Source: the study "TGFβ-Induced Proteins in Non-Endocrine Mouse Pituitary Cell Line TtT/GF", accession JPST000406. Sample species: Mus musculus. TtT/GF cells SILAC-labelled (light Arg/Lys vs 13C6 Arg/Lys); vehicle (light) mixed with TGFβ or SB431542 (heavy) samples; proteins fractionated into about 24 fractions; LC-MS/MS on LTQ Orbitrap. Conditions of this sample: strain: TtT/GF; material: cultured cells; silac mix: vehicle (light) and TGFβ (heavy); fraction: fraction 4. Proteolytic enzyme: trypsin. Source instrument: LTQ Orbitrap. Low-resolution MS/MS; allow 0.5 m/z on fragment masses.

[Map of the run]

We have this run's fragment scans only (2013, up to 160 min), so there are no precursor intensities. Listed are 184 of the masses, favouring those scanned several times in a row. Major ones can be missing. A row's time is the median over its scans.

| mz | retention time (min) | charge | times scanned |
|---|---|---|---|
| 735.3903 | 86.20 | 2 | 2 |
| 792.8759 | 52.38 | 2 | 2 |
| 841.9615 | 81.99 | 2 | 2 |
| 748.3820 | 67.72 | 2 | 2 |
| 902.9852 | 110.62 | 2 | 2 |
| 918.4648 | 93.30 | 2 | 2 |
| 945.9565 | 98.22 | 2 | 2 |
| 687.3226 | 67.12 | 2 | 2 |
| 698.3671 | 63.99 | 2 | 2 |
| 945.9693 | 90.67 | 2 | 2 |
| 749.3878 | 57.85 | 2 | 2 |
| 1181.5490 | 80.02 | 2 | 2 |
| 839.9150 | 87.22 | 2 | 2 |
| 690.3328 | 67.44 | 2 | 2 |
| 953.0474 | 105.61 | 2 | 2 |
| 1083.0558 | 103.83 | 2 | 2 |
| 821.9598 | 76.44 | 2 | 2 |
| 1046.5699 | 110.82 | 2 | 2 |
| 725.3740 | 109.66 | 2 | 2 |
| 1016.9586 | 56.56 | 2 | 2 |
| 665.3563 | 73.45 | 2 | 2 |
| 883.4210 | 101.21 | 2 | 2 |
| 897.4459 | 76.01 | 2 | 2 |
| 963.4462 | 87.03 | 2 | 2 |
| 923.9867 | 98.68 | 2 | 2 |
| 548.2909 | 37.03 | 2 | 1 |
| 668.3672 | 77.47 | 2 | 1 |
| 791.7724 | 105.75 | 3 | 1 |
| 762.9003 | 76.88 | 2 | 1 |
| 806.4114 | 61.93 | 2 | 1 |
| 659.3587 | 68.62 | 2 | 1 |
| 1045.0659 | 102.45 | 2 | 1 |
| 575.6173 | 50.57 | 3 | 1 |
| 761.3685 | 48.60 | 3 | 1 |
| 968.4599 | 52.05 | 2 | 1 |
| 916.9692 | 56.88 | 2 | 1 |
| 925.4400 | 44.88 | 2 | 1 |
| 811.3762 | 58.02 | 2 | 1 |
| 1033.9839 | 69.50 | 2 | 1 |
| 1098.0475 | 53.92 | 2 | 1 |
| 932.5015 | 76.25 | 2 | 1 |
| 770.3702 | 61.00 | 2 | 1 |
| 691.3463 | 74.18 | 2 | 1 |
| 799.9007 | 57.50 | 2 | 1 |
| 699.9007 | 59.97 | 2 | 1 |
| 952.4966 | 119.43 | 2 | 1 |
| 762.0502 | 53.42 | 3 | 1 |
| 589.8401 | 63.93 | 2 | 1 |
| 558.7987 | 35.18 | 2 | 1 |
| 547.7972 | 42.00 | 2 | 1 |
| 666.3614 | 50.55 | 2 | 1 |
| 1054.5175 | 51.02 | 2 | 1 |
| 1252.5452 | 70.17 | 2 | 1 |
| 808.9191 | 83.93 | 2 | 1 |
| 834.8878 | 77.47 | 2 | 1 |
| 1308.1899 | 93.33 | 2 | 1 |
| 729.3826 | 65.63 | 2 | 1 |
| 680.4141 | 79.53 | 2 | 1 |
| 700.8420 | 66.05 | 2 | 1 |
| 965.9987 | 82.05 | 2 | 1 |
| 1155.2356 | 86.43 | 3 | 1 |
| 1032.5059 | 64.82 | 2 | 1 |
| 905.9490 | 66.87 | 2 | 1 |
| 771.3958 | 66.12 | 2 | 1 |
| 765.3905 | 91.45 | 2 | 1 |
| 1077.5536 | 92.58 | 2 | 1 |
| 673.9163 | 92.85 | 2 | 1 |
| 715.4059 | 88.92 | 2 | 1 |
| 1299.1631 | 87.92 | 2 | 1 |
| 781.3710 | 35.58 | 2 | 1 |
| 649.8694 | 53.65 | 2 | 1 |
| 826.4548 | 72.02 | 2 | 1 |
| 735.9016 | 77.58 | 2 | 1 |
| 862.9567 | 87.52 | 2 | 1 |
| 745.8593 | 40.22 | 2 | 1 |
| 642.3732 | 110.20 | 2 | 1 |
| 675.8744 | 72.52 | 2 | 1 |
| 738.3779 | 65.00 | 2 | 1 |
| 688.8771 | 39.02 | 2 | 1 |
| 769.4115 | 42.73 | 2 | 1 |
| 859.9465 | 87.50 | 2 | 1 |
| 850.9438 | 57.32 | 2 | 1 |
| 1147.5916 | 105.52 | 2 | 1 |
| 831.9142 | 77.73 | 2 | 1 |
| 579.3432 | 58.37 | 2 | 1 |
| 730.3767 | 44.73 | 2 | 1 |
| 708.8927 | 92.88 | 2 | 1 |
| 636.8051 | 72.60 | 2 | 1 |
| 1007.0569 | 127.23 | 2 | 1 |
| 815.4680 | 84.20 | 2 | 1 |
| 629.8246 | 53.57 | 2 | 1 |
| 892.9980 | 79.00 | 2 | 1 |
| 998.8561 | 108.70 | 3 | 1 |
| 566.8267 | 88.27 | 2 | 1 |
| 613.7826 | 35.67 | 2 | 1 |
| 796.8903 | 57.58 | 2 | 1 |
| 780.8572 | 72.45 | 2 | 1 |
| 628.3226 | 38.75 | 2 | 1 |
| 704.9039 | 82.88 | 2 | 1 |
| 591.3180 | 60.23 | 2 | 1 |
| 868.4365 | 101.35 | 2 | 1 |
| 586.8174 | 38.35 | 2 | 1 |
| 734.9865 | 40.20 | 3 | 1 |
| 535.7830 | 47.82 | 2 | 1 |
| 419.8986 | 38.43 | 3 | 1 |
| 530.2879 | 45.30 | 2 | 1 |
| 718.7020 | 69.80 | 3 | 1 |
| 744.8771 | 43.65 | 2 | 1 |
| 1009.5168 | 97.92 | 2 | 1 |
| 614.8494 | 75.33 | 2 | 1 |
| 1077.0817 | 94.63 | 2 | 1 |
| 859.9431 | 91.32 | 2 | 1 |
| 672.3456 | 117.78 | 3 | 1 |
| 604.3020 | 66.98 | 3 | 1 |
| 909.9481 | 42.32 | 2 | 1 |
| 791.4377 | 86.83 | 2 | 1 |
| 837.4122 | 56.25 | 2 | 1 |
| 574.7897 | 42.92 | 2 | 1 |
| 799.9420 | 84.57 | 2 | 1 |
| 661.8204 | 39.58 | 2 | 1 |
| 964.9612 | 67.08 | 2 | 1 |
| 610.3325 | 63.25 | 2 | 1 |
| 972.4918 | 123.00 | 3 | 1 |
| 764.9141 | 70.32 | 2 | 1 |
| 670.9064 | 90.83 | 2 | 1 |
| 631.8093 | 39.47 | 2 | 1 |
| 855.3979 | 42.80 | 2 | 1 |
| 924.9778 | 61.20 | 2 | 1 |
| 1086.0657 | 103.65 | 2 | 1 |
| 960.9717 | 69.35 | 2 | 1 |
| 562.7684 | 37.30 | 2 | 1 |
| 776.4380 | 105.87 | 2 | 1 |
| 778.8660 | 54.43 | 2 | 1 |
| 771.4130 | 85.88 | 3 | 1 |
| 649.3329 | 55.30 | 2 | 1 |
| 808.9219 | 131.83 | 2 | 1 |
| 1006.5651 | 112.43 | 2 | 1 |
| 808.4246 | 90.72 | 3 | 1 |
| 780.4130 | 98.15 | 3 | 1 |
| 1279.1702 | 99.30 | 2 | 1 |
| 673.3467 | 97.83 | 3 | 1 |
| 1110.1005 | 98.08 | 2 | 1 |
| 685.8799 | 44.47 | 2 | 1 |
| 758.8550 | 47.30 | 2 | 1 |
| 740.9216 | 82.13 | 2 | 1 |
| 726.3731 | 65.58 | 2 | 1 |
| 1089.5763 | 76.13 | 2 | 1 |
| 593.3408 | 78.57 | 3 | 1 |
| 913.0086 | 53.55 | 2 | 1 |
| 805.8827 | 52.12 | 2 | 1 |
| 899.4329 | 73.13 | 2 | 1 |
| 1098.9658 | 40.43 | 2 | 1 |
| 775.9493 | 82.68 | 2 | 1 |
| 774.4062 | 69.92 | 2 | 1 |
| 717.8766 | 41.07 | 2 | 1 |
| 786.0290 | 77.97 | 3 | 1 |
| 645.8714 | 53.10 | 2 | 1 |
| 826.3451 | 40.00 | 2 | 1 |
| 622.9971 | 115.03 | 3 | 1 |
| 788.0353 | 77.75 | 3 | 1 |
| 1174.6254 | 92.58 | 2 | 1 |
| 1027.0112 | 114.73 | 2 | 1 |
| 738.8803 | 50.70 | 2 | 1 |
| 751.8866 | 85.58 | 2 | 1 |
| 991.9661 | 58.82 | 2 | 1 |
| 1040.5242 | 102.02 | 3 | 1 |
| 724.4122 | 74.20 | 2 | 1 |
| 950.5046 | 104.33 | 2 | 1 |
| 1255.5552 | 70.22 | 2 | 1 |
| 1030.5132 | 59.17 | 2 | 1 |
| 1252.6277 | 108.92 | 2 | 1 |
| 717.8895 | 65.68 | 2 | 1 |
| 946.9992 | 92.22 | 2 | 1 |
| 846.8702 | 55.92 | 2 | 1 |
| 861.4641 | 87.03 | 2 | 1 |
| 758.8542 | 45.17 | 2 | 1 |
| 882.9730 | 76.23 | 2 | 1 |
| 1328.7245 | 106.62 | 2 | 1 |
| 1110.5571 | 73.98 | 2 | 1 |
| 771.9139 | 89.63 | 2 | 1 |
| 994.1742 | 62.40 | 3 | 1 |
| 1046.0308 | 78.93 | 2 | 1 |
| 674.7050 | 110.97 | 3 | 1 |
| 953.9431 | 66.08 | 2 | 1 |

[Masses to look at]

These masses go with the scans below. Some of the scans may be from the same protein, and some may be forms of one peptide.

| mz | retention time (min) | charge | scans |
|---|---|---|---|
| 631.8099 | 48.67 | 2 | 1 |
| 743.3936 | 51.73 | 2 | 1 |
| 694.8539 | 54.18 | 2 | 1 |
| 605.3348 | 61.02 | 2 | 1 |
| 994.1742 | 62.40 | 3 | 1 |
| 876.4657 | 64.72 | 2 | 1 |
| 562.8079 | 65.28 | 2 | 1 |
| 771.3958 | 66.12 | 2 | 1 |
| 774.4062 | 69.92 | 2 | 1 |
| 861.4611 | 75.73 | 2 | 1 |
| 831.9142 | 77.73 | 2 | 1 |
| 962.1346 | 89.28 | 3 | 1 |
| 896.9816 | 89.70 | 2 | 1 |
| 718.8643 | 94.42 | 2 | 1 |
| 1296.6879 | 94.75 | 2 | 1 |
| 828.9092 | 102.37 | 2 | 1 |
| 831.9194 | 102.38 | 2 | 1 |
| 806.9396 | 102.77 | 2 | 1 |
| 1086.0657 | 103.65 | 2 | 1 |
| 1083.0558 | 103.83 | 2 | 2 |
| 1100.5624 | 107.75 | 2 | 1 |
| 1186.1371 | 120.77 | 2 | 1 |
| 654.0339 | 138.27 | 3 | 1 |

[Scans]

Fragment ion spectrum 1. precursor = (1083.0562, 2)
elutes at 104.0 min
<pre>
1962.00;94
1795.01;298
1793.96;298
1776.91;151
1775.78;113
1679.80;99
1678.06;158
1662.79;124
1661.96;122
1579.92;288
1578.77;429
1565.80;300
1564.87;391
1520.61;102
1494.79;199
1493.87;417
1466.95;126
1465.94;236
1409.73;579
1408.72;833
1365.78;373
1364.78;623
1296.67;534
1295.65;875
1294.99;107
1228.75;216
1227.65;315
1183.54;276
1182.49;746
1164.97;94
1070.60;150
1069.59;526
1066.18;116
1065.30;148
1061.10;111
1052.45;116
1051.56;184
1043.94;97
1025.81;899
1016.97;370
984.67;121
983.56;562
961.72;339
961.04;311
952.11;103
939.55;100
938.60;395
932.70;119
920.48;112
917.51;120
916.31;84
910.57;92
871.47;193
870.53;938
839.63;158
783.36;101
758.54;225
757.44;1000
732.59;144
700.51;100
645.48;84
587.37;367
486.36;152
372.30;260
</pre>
Call: DEGWLAEHMLILGITNPAGK, 0.99
Source protein: Phosphoenolpyruvate carboxykinase [GTP], mitochondrial (Pck2, Q8BH04)
Labelled peaks: 757.44 = y8, 870.53 = y9, 1025.81 = y19^2+, 1295.65 = b11, 1408.72 = b12, 1182.49 = b10, 1364.78 = y13, 1409.73 = b12 M+1, 983.56 = y10, 1296.67 = b11 M+1, 1069.59 = b9, 1578.77 = b14, 1493.87 = y14, 938.60 = b8, 1564.87 = y15, 1365.78 = y13 M+1, 587.37 = y6, 1227.65 = y12, 961.04 = y18^2+, 1565.80 = y15 M+1, 1793.96 = b16, 1795.01 = b16 M+1, 1579.92 = b14 M+1, 1183.54 = b10 M+1, 372.30 = y4, 758.54 = y8 M+1, 1228.75 = y12 M+1, 1494.79 = y14 M+1, 871.47 = y9 M+1, 1051.56 = b9-18, 839.63 = y16^2+, 1678.06 = y16, 486.36 = y5, 1776.91 = b16-17, 1070.60 = b9 M+1, 984.67 = y10 M+1, 932.70 = y17^2+, 1052.45 = b9-18 M+1, 920.48 = b8-18, 952.11 = y18-18^2+, 783.36 = b7-18, 700.51 = y7, 939.55 = b8 M+1, 1679.80 = b15, 1962.00 = b18

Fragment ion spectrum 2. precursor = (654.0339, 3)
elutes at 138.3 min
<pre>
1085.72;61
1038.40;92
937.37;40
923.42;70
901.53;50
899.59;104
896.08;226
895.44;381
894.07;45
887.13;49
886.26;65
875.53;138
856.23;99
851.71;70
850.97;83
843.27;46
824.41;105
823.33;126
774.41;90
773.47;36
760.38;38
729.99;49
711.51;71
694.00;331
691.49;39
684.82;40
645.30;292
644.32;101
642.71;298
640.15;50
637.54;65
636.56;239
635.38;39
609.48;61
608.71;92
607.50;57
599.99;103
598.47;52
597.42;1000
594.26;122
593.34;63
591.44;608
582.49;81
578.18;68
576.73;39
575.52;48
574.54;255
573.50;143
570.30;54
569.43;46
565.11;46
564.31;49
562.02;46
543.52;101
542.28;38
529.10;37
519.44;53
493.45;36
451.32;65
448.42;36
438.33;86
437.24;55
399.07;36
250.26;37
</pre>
Call: VAPDEHPILLTEAPLNPK(+6.02), 0.70; or none of these, 0.30
Source protein: Beta-actin-like protein 2 (Actbl2, Q8BFZ3), if the peptide is right
Labelled peaks: 597.42 = y16^3+, 591.44 = y16-18^3+, 895.44 = y16^2+, 694.00 = b13^2+, 645.30 = y6, 574.54 = y5, 875.53 = y8, 594.26 = b11^2+, 543.52 = b10^2+, 856.23 = b16^2+, 774.41 = y7, 438.33 = y8^2+, 1085.72 = b10, 575.52 = y5 M+1

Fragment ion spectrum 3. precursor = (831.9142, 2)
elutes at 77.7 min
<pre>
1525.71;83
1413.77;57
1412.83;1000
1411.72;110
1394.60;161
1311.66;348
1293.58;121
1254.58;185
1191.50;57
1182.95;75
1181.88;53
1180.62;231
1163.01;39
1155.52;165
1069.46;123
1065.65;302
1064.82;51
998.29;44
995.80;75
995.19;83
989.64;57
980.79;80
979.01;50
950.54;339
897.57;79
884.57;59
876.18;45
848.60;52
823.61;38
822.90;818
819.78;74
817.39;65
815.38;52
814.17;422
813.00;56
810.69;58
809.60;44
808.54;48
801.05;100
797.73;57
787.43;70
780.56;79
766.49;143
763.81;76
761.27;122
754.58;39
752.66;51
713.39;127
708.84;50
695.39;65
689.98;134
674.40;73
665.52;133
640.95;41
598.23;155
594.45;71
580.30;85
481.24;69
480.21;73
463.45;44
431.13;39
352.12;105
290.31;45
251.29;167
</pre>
Call: HLTMDDLATALEGNR(+6.02), 0.99
Source protein: Branched-chain-amino-acid aminotransferase, cytosolic (Bcat1, P24288)
Labelled peaks: 1412.83 = y13, 822.90 = p-18^2+, 1311.66 = y12, 950.54 = y9, 1065.65 = y10, 1180.62 = y11, 251.29 = b2, 1394.60 = y13-18, 598.23 = b5, 766.49 = y7, 665.52 = y6, 713.39 = b6, 1069.46 = b10, 1293.58 = b12-18 or y12-18, 352.12 = y3 or b3, 580.30 = b5-18, 1525.71 = y14, 897.57 = b8, 594.45 = y5, 695.39 = b6-18, 1413.77 = y13 M+1, 808.54 = b7-18, 998.29 = b9

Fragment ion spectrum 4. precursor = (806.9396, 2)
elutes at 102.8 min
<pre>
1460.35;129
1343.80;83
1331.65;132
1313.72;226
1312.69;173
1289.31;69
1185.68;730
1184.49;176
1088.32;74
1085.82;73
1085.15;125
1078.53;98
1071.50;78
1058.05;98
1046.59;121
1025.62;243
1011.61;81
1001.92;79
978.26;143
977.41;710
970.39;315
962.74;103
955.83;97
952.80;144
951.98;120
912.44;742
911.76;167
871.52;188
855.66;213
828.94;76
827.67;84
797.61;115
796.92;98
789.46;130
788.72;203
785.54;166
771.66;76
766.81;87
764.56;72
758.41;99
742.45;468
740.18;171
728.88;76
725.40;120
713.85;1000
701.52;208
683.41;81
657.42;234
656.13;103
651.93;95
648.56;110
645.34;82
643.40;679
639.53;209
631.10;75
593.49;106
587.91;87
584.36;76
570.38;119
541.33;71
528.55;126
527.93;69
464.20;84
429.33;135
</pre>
Call: SVLQC(+57.02)LGIVDVFEK(+6.02), 0.99
Source protein: R86 (Serpinb9b, Q9DAV6)
Labelled peaks: 713.85 = y12^2+, 912.44 = y8, 1185.68 = y10, 643.40 = y5, 742.45 = y6, 970.39 = b9, 1025.62 = y9, 657.42 = y11^2+, 1313.72 = y11, 855.66 = y7, 701.52 = b6, 871.52 = b8, 429.33 = y3, 1331.65 = b12, 725.40 = y6-17, 570.38 = b5-18, 593.49 = y10^2+, 758.41 = b7, 683.41 = b6-18, 584.36 = y10-18^2+

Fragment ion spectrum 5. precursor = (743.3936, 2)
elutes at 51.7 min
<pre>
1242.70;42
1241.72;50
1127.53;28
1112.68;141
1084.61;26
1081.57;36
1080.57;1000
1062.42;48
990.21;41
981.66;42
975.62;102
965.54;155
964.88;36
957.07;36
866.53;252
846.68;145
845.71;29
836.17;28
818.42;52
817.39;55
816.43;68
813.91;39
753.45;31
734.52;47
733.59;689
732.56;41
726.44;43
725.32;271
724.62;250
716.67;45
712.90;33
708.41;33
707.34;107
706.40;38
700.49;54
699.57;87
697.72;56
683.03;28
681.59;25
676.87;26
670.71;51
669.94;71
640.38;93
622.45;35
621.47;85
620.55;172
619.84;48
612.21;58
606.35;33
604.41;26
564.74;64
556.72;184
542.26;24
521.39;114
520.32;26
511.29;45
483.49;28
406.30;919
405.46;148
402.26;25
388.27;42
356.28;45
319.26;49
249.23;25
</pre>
Call: FPEHELIVDPQR(+6.02), 0.99
Source protein: Hypoxia up-regulated protein 1 (Hyou1, Q9JKR6)
Labelled peaks: 1080.57 = b9, 406.30 = y3, 733.59 = y6, 866.53 = b7, 556.72 = y9^2+, 620.55 = y5, 965.54 = b8, 846.68 = y7, 1112.68 = y9, 521.39 = y4, 975.62 = y8, 640.38 = b5, 621.47 = y5 M+1, 669.94 = y11^2+, 1241.72 = y10, 356.28 = b3-18, 511.29 = b4, 388.27 = y3-18, 1242.70 = y10 M+1, 1081.57 = b9 M+1, 753.45 = b6

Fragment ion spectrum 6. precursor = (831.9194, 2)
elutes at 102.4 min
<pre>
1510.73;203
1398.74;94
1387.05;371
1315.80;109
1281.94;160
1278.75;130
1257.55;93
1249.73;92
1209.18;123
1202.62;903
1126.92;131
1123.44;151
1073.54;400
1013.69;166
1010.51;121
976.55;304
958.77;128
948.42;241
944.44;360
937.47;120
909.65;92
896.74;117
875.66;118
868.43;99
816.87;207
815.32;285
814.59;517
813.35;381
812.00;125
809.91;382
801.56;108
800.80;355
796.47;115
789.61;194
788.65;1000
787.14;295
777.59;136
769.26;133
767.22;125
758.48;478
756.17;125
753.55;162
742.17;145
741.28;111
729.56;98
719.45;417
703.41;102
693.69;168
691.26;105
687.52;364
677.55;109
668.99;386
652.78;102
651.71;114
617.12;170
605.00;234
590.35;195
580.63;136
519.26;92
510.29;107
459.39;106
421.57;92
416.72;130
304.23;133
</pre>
Call: YIALEEWAGC(+57.02)FGIK(+6.02), 0.99
Source protein: SPARC (Sparc, P07214)
Labelled peaks: 1202.62 = y10, 758.48 = y7, 719.45 = b6, 1073.54 = y9, 687.52 = y6, 944.44 = y8, 976.55 = b8, 1510.73 = b13, 590.35 = b5, 1315.80 = y11

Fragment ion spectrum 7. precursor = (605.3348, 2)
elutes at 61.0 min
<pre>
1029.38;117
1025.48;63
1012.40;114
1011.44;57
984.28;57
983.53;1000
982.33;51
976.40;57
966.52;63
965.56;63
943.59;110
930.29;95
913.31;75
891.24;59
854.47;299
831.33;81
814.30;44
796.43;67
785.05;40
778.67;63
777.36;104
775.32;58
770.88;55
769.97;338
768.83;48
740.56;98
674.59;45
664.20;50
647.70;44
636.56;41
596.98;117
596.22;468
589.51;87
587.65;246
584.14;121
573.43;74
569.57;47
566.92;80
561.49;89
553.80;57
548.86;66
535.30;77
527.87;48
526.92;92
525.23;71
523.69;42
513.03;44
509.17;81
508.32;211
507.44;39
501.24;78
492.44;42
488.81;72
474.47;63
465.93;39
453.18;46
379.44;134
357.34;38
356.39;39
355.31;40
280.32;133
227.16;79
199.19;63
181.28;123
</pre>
Call: LLENMTEVVR(+6.02), 0.99
Source protein: Pyridoxal-dependent decarboxylase domain-containing protein 1 (Pdxdc1, Q99K01)
Labelled peaks: 983.53 = y8, 596.22 = p-18^2+, 854.47 = y7, 508.32 = y4, 379.44 = y3, 280.32 = y2, 181.28 = y1, 1029.38 = b9, 1012.40 = b9-17, 740.56 = y6, 930.29 = b8, 509.17 = y4 M+1, 831.33 = b7, 227.16 = b2, 966.52 = y8-17, 965.56 = y8-18, 199.19 = a2, 1011.44 = b9-18, 453.18 = b4-17, 814.30 = b7-17

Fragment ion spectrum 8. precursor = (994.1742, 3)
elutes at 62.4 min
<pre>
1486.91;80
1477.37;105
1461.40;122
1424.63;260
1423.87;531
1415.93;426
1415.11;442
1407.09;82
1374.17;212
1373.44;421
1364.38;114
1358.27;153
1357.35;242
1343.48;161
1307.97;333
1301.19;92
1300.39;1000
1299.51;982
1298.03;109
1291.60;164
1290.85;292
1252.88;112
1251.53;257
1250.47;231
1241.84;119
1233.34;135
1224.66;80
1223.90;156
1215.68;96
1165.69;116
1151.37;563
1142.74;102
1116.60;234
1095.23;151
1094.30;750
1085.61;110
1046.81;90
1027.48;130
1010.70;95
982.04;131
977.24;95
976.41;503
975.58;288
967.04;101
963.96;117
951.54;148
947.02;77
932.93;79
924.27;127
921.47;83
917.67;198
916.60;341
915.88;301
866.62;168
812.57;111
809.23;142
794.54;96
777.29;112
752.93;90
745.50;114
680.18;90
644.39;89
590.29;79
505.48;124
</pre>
Call: K(+6.02)TFPTVNPSTGEVIC(+57.02)QVAEGNK(+6.02)EDVDK(+6.02), 0.99
Source protein: Aldehyde dehydrogenase, mitochondrial (Aldh2, P47738)
Labelled peaks: 1299.51 = y24^2+, 1094.30 = y20^2+, 1151.37 = y21^2+, 1423.87 = y26^2+, 1415.11 = b26^2+, 1373.44 = y25^2+, 916.60 = y8, 1307.97 = b24^2+, 915.88 = y25^3+, 1251.53 = y23^2+, 1357.35 = b25^2+, 1116.60 = y10, 1250.47 = b23^2+, 917.67 = y8 M+1, 951.54 = y17^2+, 809.23 = y14^2+, 1027.48 = y9-18, 745.50 = y6, 794.54 = b7, 1215.68 = y11, 932.93 = b17^2+

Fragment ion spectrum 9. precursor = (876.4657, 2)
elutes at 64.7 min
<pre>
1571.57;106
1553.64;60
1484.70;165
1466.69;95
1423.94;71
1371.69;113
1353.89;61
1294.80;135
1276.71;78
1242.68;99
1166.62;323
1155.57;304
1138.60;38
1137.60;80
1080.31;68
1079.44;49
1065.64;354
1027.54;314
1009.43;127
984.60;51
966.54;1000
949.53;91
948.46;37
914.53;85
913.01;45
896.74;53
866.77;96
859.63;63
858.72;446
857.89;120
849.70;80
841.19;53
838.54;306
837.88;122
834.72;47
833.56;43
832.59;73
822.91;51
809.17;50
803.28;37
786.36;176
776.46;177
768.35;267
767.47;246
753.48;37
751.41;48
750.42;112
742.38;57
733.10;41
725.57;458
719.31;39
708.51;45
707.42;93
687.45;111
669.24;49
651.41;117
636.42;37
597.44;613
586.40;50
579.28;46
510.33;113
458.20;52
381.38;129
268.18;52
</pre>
Call: SLQEQTVQLQSELSR(+6.02), 0.99
Source protein: Nucleoprotein TPR (Tpr, F6ZDS4)
Labelled peaks: 966.54 = y8, 597.44 = y5, 725.57 = y6, 1065.64 = y9, 1166.62 = y10, 1027.54 = b9, 838.54 = y7, 1155.57 = b10, 768.35 = b7-18, 767.47 = y13-18^2+, 776.46 = y13^2+, 786.36 = b7, 1484.70 = b13, 1294.80 = y11, 381.38 = y3, 1009.43 = b9-18, 510.33 = y4, 1371.69 = b12, 687.45 = b6, 1571.57 = b14, 1242.68 = b11, 1466.69 = b13-18, 707.42 = y6-18, 949.53 = y8-17, 914.53 = b8, 1137.60 = b10-18, 1276.71 = y11-18, 1423.94 = y12, 458.20 = b4, 268.18 = y2, 586.40 = b5, 669.24 = b6-18, 579.28 = y5-18, 948.46 = y8-18

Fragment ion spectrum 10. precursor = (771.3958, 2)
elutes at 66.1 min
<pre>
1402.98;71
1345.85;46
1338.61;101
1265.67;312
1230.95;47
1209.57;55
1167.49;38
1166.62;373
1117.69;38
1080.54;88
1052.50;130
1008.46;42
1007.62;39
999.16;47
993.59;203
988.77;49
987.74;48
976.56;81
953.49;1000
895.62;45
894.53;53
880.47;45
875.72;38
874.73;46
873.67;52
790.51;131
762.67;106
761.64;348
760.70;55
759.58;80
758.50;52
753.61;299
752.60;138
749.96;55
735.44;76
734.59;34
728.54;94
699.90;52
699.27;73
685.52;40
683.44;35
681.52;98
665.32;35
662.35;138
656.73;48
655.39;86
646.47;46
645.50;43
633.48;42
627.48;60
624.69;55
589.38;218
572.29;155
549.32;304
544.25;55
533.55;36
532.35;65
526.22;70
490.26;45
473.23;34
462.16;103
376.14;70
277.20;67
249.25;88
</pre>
Call: YIVNVYQISEEGK, 0.99
Source protein: Fibronectin (Fn1, P11276)
Labelled peaks: 953.49 = y8, 1166.62 = y10, 1265.67 = y11, 549.32 = y5, 589.38 = b5, 993.59 = b8, 572.29 = b5-17, 662.35 = y6, 752.60 = b6, 790.51 = y7, 1052.50 = y9, 462.16 = y4, 1338.61 = b11, 1080.54 = b9, 249.25 = a2, 976.56 = b8-17, 735.44 = b6-17, 376.14 = b3, 277.20 = b2, 532.35 = y5-17, 1209.57 = b10, 490.26 = b4, 880.47 = b7, 633.48 = y11^2+, 1167.49 = y10 M+1, 473.23 = b4-17

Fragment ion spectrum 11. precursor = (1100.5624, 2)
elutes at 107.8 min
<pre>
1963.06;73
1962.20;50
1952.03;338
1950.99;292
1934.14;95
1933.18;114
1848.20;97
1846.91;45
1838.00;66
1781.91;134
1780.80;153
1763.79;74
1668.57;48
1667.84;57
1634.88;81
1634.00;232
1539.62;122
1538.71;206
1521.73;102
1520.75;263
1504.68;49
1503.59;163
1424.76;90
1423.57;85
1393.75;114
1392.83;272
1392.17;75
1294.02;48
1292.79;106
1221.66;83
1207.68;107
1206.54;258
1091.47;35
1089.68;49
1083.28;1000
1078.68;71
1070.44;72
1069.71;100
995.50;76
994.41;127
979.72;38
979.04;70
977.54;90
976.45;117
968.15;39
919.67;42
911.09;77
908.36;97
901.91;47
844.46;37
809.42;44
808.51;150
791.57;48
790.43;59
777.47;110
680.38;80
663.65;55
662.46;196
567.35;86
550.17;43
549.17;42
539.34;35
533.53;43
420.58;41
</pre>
Call: HTDNVIQWLNAMDEIGLPK(+6.02), 0.99
Source protein: Ras GTPase-activating-like protein IQGAP1 (Iqgap1, Q9JKF1)
Labelled peaks: 1952.03 = b17 M+1, 1950.99 = b17, 1392.83 = y12, 1520.75 = y13 or b13-18, 1206.54 = y11, 1634.00 = y14, 1538.71 = b13, 662.46 = y6, 1780.80 = b15, 808.51 = b7, 1781.91 = b15 M+1, 994.41 = b8, 1539.62 = b13 M+1, 976.45 = b8-18, 1393.75 = y12 M+1, 777.47 = y7, 1207.68 = y11 M+1, 1292.79 = b11, 908.36 = y8, 1424.76 = b12 M+1, 567.35 = b5, 1423.57 = b12, 1221.66 = b10, 1634.88 = y14 M+1, 680.38 = b6, 995.50 = b8 M+1, 1763.79 = b15-17, 1963.06 = y17 M+1, 1838.00 = b16, 790.43 = b7-18, 1667.84 = b14, 663.65 = y6 M+1, 1962.20 = y17, 1089.68 = b9-18, 1846.91 = y16, 809.42 = b7 M+1, 533.53 = y5, 550.17 = b5-17, 549.17 = b5-18, 919.67 = b16^2+, 979.72 = y9, 539.34 = a5

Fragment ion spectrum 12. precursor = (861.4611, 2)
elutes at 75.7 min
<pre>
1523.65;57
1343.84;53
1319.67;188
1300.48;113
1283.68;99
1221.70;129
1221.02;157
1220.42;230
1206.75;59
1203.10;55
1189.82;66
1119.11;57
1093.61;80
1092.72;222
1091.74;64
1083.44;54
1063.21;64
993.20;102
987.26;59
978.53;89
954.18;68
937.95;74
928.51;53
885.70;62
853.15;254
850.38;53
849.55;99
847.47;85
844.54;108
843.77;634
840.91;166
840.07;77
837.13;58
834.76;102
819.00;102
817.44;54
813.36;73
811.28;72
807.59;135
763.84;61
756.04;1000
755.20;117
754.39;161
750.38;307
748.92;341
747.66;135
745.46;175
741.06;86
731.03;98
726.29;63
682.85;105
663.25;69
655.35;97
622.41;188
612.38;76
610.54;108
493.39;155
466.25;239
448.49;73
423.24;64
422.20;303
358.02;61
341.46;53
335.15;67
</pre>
Call: TLSTVQNEVQEALQR(+6.02), 0.99
Source protein: Nucleoprotein TPR (Tpr, F6ZDS4)
Labelled peaks: 750.38 = y6, 422.20 = y3, 1220.42 = y10, 1092.72 = y9, 1319.67 = y11, 622.41 = y5, 745.46 = y13-18^2+, 754.39 = y13^2+, 493.39 = y4, 1300.48 = b12, 849.55 = y7, 1283.68 = b12-17, 978.53 = y8, 1093.61 = y9 M+1, 612.38 = b6-18, 423.24 = y3 M+1, 726.29 = b7-18, 1523.65 = b14-18, 1083.44 = b10-17, 850.38 = y7 M+1

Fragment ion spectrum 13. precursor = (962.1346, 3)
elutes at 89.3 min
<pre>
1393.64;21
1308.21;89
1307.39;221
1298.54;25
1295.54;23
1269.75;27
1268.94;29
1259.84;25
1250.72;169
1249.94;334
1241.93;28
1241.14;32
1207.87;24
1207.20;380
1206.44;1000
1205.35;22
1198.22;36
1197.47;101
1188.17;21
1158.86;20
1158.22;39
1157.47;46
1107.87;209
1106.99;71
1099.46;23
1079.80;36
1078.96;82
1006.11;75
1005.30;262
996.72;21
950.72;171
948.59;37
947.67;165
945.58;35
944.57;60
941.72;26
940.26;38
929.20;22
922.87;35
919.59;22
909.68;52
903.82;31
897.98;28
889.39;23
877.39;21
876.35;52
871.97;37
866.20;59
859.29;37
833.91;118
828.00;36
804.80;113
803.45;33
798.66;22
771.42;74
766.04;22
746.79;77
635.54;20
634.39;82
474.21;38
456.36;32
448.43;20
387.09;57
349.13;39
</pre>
Call: TGLDSPTGFDSSDITANSFTVHWVAPR(+6.02), 0.99
Source protein: Fibronectin (Fn1, P11276)
Labelled peaks: 1206.44 = y22^2+, 1249.94 = y23^2+, 1005.30 = y18^2+, 1307.39 = y24^2+, 947.67 = y17^2+, 804.80 = y22^3+, 1197.47 = y22-18^2+ or y22-17^2+, 634.39 = y5, 1078.96 = y19^2+, 771.42 = y6, 1106.99 = y20^2+, 387.09 = b4, 876.35 = b9, 1157.47 = y21^2+, 349.13 = y3, 474.21 = b5, 877.39 = b9 M+1, 1393.64 = b14, 635.54 = y5 M+1, 448.43 = y4

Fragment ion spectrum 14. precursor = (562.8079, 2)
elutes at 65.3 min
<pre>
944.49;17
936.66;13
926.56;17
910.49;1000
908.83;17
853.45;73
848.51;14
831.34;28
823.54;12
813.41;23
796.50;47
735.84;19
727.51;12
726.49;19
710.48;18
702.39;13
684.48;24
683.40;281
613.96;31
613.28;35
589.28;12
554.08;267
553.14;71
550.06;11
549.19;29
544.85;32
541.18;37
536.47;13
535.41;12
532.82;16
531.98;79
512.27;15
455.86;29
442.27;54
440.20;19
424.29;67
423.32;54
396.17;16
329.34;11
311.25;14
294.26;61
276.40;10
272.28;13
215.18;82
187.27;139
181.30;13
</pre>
Call: TLGGLEMELR(+6.02), 0.99
Source protein: Hypoxia up-regulated protein 1 (Hyou1, Q9JKR6)
Labelled peaks: 910.49 = y8, 683.40 = y5, 554.08 = p-18^2+, 187.27 = a2, 215.18 = b2, 853.45 = y7, 424.29 = b5-18, 294.26 = y2, 442.27 = b5, 423.32 = y3, 796.50 = y6, 455.86 = y8^2+, 831.34 = b8, 813.41 = b8-18, 702.39 = b7

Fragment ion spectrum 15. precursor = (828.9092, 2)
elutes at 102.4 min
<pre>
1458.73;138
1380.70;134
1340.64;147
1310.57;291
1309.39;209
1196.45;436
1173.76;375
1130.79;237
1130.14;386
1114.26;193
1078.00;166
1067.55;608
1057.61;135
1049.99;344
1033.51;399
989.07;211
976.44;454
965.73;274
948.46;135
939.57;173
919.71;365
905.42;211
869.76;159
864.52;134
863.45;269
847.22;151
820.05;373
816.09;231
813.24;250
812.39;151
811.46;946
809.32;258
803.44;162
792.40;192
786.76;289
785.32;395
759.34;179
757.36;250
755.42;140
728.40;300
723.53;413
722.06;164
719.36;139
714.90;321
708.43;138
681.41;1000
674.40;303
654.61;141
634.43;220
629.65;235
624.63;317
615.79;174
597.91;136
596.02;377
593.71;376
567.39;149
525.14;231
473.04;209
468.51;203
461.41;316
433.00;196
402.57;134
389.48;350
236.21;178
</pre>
Compared with scan 6, this peptide measures about 6.02 Da lighter. The peaks in common include scan 6's b6 and b8. Shifted by that mass: that scan's y6 to 681.41, y9 to 1067.55, y10 to 1196.45.
Call: YIALEEWAGC(+57.02)FGIK, 0.99
Source protein: SPARC (Sparc, P07214)
Labelled peaks: 681.41 = y6, 1067.55 = y9, 976.44 = b8, 1196.45 = y10, 1033.51 = b9, 820.05 = p-18^2+, 624.63 = y5, 461.41 = b4, 905.42 = b7, 1340.64 = b11, 719.36 = b6, 1380.70 = y12

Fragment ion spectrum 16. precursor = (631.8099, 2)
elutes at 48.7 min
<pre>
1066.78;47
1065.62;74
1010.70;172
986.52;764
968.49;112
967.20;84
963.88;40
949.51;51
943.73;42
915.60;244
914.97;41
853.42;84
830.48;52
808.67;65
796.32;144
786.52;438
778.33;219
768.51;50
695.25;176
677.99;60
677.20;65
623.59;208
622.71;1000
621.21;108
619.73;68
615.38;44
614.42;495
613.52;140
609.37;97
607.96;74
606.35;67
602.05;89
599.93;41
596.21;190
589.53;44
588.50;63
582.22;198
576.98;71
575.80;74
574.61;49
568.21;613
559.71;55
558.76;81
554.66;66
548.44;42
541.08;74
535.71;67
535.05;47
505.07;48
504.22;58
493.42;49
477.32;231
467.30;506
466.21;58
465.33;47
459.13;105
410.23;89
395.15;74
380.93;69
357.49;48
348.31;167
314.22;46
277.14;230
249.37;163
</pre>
Call: YLAEFATGNDR(+6.02), 0.99
Source protein: 14-3-3 protein epsilon (Ywhae, P62259)
Labelled peaks: 622.71 = p-18^2+, 986.52 = y9, 568.21 = y5, 467.30 = y4, 786.52 = y7, 915.60 = y8, 477.32 = b4, 277.14 = b2, 778.33 = b7-18, 695.25 = b6, 348.31 = b3, 249.37 = a2, 796.32 = b7, 968.49 = y9-18, 459.13 = b4-18, 410.23 = y3, 853.42 = b8, 1065.62 = b10-17, 606.35 = b5-18, 949.51 = b9-18, 1066.78 = b10-17 M+1

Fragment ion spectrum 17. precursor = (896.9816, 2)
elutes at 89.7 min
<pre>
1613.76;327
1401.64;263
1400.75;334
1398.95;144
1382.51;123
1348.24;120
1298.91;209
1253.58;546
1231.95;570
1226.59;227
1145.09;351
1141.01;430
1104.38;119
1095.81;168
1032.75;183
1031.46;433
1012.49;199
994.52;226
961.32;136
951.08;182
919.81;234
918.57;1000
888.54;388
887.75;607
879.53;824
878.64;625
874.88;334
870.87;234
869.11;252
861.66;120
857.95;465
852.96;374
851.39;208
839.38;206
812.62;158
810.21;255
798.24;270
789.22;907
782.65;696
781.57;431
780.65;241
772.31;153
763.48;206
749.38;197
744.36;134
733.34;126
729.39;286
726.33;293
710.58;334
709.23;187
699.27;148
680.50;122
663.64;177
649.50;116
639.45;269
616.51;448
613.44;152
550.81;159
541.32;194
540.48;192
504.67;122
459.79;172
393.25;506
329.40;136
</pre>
Call: SETEDSILHQLFIVR(+6.02), 0.99
Source protein: DCC-interacting protein 13-alpha (Appl1, Q8K3H0)
Labelled peaks: 918.57 = y7, 789.22 = y13^2+, 887.75 = p-18^2+, 1231.95 = y10, 1253.58 = b11, 393.25 = y3, 616.51 = y10^2+, 1031.46 = y8, 781.57 = y6, 1145.09 = y9, 1400.75 = b12, 1401.64 = b12 M+1, 994.52 = b9-18, 763.48 = y6-18, 1012.49 = b9, 540.48 = y4, 459.79 = y7^2+, 744.36 = b7-18, 649.50 = b6

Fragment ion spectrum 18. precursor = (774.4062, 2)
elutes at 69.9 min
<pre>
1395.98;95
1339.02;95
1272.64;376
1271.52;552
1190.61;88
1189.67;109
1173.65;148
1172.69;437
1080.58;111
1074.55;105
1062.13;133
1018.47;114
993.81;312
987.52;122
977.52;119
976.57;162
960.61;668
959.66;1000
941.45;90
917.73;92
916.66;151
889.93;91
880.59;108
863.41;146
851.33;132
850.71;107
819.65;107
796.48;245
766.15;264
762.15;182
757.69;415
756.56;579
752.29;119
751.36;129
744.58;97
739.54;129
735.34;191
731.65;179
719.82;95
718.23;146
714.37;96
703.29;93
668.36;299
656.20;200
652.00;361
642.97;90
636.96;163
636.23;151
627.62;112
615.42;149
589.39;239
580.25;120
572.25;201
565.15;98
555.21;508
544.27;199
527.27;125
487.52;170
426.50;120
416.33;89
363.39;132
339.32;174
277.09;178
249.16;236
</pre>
Relative to scan 10, the neutral mass is about 6.02 Da heavier. Shared peaks include scan 10's b2, b5, b7, b8 and b9. Shifted by that mass: that scan's y5 to 555.21, y6 to 668.36, y7 to 796.48, y8 to 959.66, y10 to 1172.69.
Call: YIVNVYQISEEGK(+6.02), 0.99
Source protein: Fibronectin (Fn1, P11276)
Labelled peaks: 959.66 = y8, 960.61 = y8 M+1, 1271.52 = y11, 555.21 = y5, 1172.69 = y10, 1272.64 = y11 M+1, 993.81 = b8, 668.36 = y6, 796.48 = y7, 589.39 = b5, 249.16 = a2, 572.25 = b5-17, 735.34 = b6-17, 277.09 = b2, 339.32 = y3, 976.57 = b8-17, 1173.65 = y10 M+1, 863.41 = b7-17, 977.52 = b8-17 M+1, 1080.58 = b9, 880.59 = b7, 941.45 = y8-18

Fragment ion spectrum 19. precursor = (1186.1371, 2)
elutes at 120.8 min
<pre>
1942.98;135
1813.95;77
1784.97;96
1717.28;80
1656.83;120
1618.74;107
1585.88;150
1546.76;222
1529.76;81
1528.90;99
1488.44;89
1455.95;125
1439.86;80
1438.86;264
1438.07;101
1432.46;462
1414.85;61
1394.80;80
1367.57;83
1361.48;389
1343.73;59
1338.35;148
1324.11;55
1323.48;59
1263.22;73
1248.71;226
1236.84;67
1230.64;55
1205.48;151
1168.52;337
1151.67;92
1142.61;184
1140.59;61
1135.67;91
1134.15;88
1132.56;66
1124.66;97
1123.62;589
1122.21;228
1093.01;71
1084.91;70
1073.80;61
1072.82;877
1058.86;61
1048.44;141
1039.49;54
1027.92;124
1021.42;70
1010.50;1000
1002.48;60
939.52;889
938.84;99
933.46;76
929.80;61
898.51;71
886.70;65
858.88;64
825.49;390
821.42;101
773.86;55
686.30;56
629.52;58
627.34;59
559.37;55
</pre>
Call: GAVPYVQAFDSLLANPVAEYLK(+6.02), 0.99
Source protein: Adenylyl cyclase-associated protein 1 (Cap1, P40124)
Labelled peaks: 1010.50 = y9, 939.52 = y8, 1072.82 = y19^2+, 1123.62 = y10, 825.49 = y7, 1438.86 = y13, 1122.21 = y20^2+, 1248.71 = b12, 1546.76 = b15, 1585.88 = y14, 1048.44 = b10, 1942.98 = b19, 1656.83 = y15, 1528.90 = b15-18, 1124.66 = y10 M+1, 1784.97 = y16, 1135.67 = b11, 1439.86 = y13 M+1, 1813.95 = b18, 933.46 = b9, 1236.84 = y11, 1414.85 = b14-18, 1343.73 = b13-18, 629.52 = y5, 1230.64 = b12-18, 559.37 = a6

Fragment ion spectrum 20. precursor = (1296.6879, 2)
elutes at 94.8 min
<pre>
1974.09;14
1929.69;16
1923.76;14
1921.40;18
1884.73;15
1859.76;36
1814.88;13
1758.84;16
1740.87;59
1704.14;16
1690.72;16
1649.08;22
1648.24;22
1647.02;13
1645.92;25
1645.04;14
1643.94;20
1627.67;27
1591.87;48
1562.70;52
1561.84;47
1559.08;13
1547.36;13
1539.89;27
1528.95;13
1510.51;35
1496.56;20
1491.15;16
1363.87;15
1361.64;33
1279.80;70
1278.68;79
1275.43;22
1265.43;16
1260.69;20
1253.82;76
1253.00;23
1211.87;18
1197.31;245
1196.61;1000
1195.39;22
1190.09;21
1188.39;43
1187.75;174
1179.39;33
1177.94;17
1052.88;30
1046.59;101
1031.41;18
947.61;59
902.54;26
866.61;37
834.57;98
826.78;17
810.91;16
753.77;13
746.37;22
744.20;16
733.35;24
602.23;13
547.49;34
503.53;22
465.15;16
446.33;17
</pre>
Call: SIPPYNTEVTETTIVITWTPAPR(+6.02), 0.99
Source protein: Fibronectin (Fn1, P11276)
Labelled peaks: 1196.61 = y21^2+, 1187.75 = y21-18^2+, 1046.59 = y9, 834.57 = y7, 1740.87 = b16-18, 947.61 = y8, 1591.87 = y14, 547.49 = y5, 902.54 = b8, 1645.92 = b15, 733.35 = y6, 446.33 = y4, 1647.02 = b15 M+1

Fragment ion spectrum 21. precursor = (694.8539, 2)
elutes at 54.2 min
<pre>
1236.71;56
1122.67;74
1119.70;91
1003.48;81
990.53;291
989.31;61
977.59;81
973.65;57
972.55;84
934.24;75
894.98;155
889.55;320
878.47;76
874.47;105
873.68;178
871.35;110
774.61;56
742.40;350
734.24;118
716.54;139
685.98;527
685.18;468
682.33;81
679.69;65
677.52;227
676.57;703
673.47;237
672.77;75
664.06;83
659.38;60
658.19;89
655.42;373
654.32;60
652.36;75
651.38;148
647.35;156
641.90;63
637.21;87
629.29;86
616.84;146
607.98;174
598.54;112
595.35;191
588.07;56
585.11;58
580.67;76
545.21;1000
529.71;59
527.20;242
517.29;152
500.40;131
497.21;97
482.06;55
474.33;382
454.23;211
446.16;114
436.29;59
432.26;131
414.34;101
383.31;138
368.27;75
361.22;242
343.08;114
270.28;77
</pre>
Call: GVLETFSGTETNK(+6.02), 0.99
Source protein: GTP:AMP phosphotransferase AK3, mitochondrial (Ak3, Q9WTP7)
Labelled peaks: 685.98 = p-18^2+, 655.42 = y6, 742.40 = y7, 889.55 = y8, 990.53 = y9, 607.98 = y11-18^2+, 647.35 = b6, 616.84 = y11^2+, 500.40 = b5, 497.21 = y4, 1119.70 = y10, 629.29 = b6-18, 972.55 = y9-18, 1003.48 = b10-18, 270.28 = b3, 368.27 = y3, 1122.67 = b11, 436.29 = y8-18^2+, 973.65 = y9-18 M+1, 1236.71 = b12

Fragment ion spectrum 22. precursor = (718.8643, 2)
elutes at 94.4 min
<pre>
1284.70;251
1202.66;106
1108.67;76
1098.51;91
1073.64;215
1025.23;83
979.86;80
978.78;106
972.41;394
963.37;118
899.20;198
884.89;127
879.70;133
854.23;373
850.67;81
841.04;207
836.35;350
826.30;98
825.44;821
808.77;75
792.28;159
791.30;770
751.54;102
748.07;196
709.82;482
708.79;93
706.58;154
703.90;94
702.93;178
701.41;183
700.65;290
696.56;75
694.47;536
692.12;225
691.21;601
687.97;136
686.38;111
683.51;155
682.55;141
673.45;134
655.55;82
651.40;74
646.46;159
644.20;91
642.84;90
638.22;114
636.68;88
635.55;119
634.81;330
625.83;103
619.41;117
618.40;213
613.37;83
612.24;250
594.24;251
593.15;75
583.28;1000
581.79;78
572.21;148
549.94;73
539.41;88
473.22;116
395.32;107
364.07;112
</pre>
Call: YAETFLEPWFK(+6.02), 0.99
Source protein: THUMP domain-containing protein 1 (Thumpd1, Q99J36)
Labelled peaks: 583.28 = y4, 825.44 = y6, 709.82 = p-18^2+, 972.41 = y7, 854.23 = b7, 836.35 = b7-18, 594.24 = b5-18, 1284.70 = b10, 612.24 = b5, 1073.64 = y8, 364.07 = b3, 1202.66 = y9, 826.30 = y6 M+1, 613.37 = b5 M+1

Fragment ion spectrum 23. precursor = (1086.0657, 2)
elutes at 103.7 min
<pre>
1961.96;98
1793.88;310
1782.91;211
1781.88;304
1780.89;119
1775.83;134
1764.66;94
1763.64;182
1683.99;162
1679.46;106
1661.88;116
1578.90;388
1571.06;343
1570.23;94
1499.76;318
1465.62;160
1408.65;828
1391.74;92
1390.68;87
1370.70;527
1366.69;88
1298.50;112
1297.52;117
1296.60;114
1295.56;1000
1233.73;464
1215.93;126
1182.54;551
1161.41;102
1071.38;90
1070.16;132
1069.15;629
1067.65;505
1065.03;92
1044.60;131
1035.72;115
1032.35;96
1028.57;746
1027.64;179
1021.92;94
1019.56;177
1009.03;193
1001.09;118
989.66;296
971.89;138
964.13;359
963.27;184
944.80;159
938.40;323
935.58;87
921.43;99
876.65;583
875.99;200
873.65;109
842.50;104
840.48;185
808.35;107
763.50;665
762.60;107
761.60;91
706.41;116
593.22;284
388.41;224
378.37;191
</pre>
Relative to scan 1, this peptide measures about 6.02 Da heavier. Shared peaks include that scan's b8, b9, b10, b11, b12, b14, b16 and b18. Shifted by that mass: that scan's y4 to 378.37, y6 to 593.22, y7 to 706.41, y8 to 763.50, y9 to 876.65.
Call: DEGWLAEHMLILGITNPAGK(+6.02), 0.99
Source protein: Phosphoenolpyruvate carboxykinase [GTP], mitochondrial (Pck2, Q8BH04)
Labelled peaks: 1295.56 = b11, 1408.65 = b12, 1028.57 = y19^2+, 763.50 = y8, 1069.15 = b9, 876.65 = y9, 1182.54 = b10, 1370.70 = y13, 1233.73 = y12, 1578.90 = b14, 964.13 = y18^2+, 1571.06 = y15, 938.40 = b8, 1499.76 = y14, 1793.88 = b16, 989.66 = y10, 593.22 = y6, 378.37 = y4, 840.48 = b15^2+, 1683.99 = y16, 1465.62 = b13, 1775.83 = b16-18, 1070.16 = b9 M+1, 706.41 = y7, 1661.88 = b15-18, 1296.60 = b11 M+1, 842.50 = y16^2+, 1961.96 = b18, 935.58 = y17^2+, 1390.68 = b12-18

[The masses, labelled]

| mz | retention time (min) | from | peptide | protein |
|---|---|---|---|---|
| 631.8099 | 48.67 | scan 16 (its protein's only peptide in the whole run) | YLAEFATGNDR(+6.02) | Ywhae (rests on one peptide) |
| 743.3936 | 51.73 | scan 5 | FPEHELIVDPQR(+6.02) | Hyou1 |
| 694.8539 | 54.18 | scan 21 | GVLETFSGTETNK(+6.02) | Ak3 |
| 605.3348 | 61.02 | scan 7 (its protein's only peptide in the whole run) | LLENMTEVVR(+6.02) | Pdxdc1 (rests on one peptide) |
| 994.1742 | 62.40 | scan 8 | K(+6.02)TFPTVNPSTGEVIC(+57.02)QVAEGNK(+6.02)EDVDK(+6.02) | Aldh2 |
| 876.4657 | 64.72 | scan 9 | SLQEQTVQLQSELSR(+6.02) | Tpr |
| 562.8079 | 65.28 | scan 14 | TLGGLEMELR(+6.02) | Hyou1 |
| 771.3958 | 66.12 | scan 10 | YIVNVYQISEEGK | Fn1 |
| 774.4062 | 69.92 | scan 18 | YIVNVYQISEEGK(+6.02) | Fn1 |
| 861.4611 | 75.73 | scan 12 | TLSTVQNEVQEALQR(+6.02) | Tpr |
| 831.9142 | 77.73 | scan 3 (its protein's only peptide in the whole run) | HLTMDDLATALEGNR(+6.02) | Bcat1 (rests on one peptide) |
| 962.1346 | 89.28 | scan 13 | TGLDSPTGFDSSDITANSFTVHWVAPR(+6.02) | Fn1 |
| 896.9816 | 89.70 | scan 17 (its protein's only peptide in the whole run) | SETEDSILHQLFIVR(+6.02) | Appl1 (rests on one peptide) |
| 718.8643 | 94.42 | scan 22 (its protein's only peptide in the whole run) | YAETFLEPWFK(+6.02) | Thumpd1 (rests on one peptide) |
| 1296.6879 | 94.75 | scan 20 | SIPPYNTEVTETTIVITWTPAPR(+6.02) | Fn1 |
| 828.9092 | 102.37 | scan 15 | YIALEEWAGC(+57.02)FGIK | Sparc |
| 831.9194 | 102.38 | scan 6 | YIALEEWAGC(+57.02)FGIK(+6.02) | Sparc |
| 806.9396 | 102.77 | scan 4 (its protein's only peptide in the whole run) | SVLQC(+57.02)LGIVDVFEK(+6.02) | Serpinb9b (rests on one peptide) |
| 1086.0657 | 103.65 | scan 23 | DEGWLAEHMLILGITNPAGK(+6.02) | Pck2 |
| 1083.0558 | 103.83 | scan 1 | DEGWLAEHMLILGITNPAGK | Pck2 |
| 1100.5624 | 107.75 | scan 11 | HTDNVIQWLNAMDEIGLPK(+6.02) | Iqgap1 |
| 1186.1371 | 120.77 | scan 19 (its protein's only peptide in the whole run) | GAVPYVQAFDSLLANPVAEYLK(+6.02) | Cap1 (rests on one peptide) |
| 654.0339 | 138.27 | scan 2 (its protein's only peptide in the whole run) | VAPDEHPILLTEAPLNPK(+6.02) (uncertain) | Actbl2, if the peptide is right (rests on one peptide) |

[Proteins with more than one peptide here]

- Scans 5 and 14: 2 peptides of Hypoxia up-regulated protein 1 (Hyou1, Q9JKR6). These scans cover residues 120-131 and 269-278 of its 999 residues.
- Scans 9 and 12: 2 peptides of Nucleoprotein TPR (Tpr, F6ZDS4). These scans cover residues 1113-1127 and 1587-1601 of its 2431 residues.
- Scans 10, 13, 18 and 20: 3 peptides of Fibronectin (Fn1, P11276). These scans cover residues 785-797, 1089-1111 and 1446-1472 of its 2477 residues.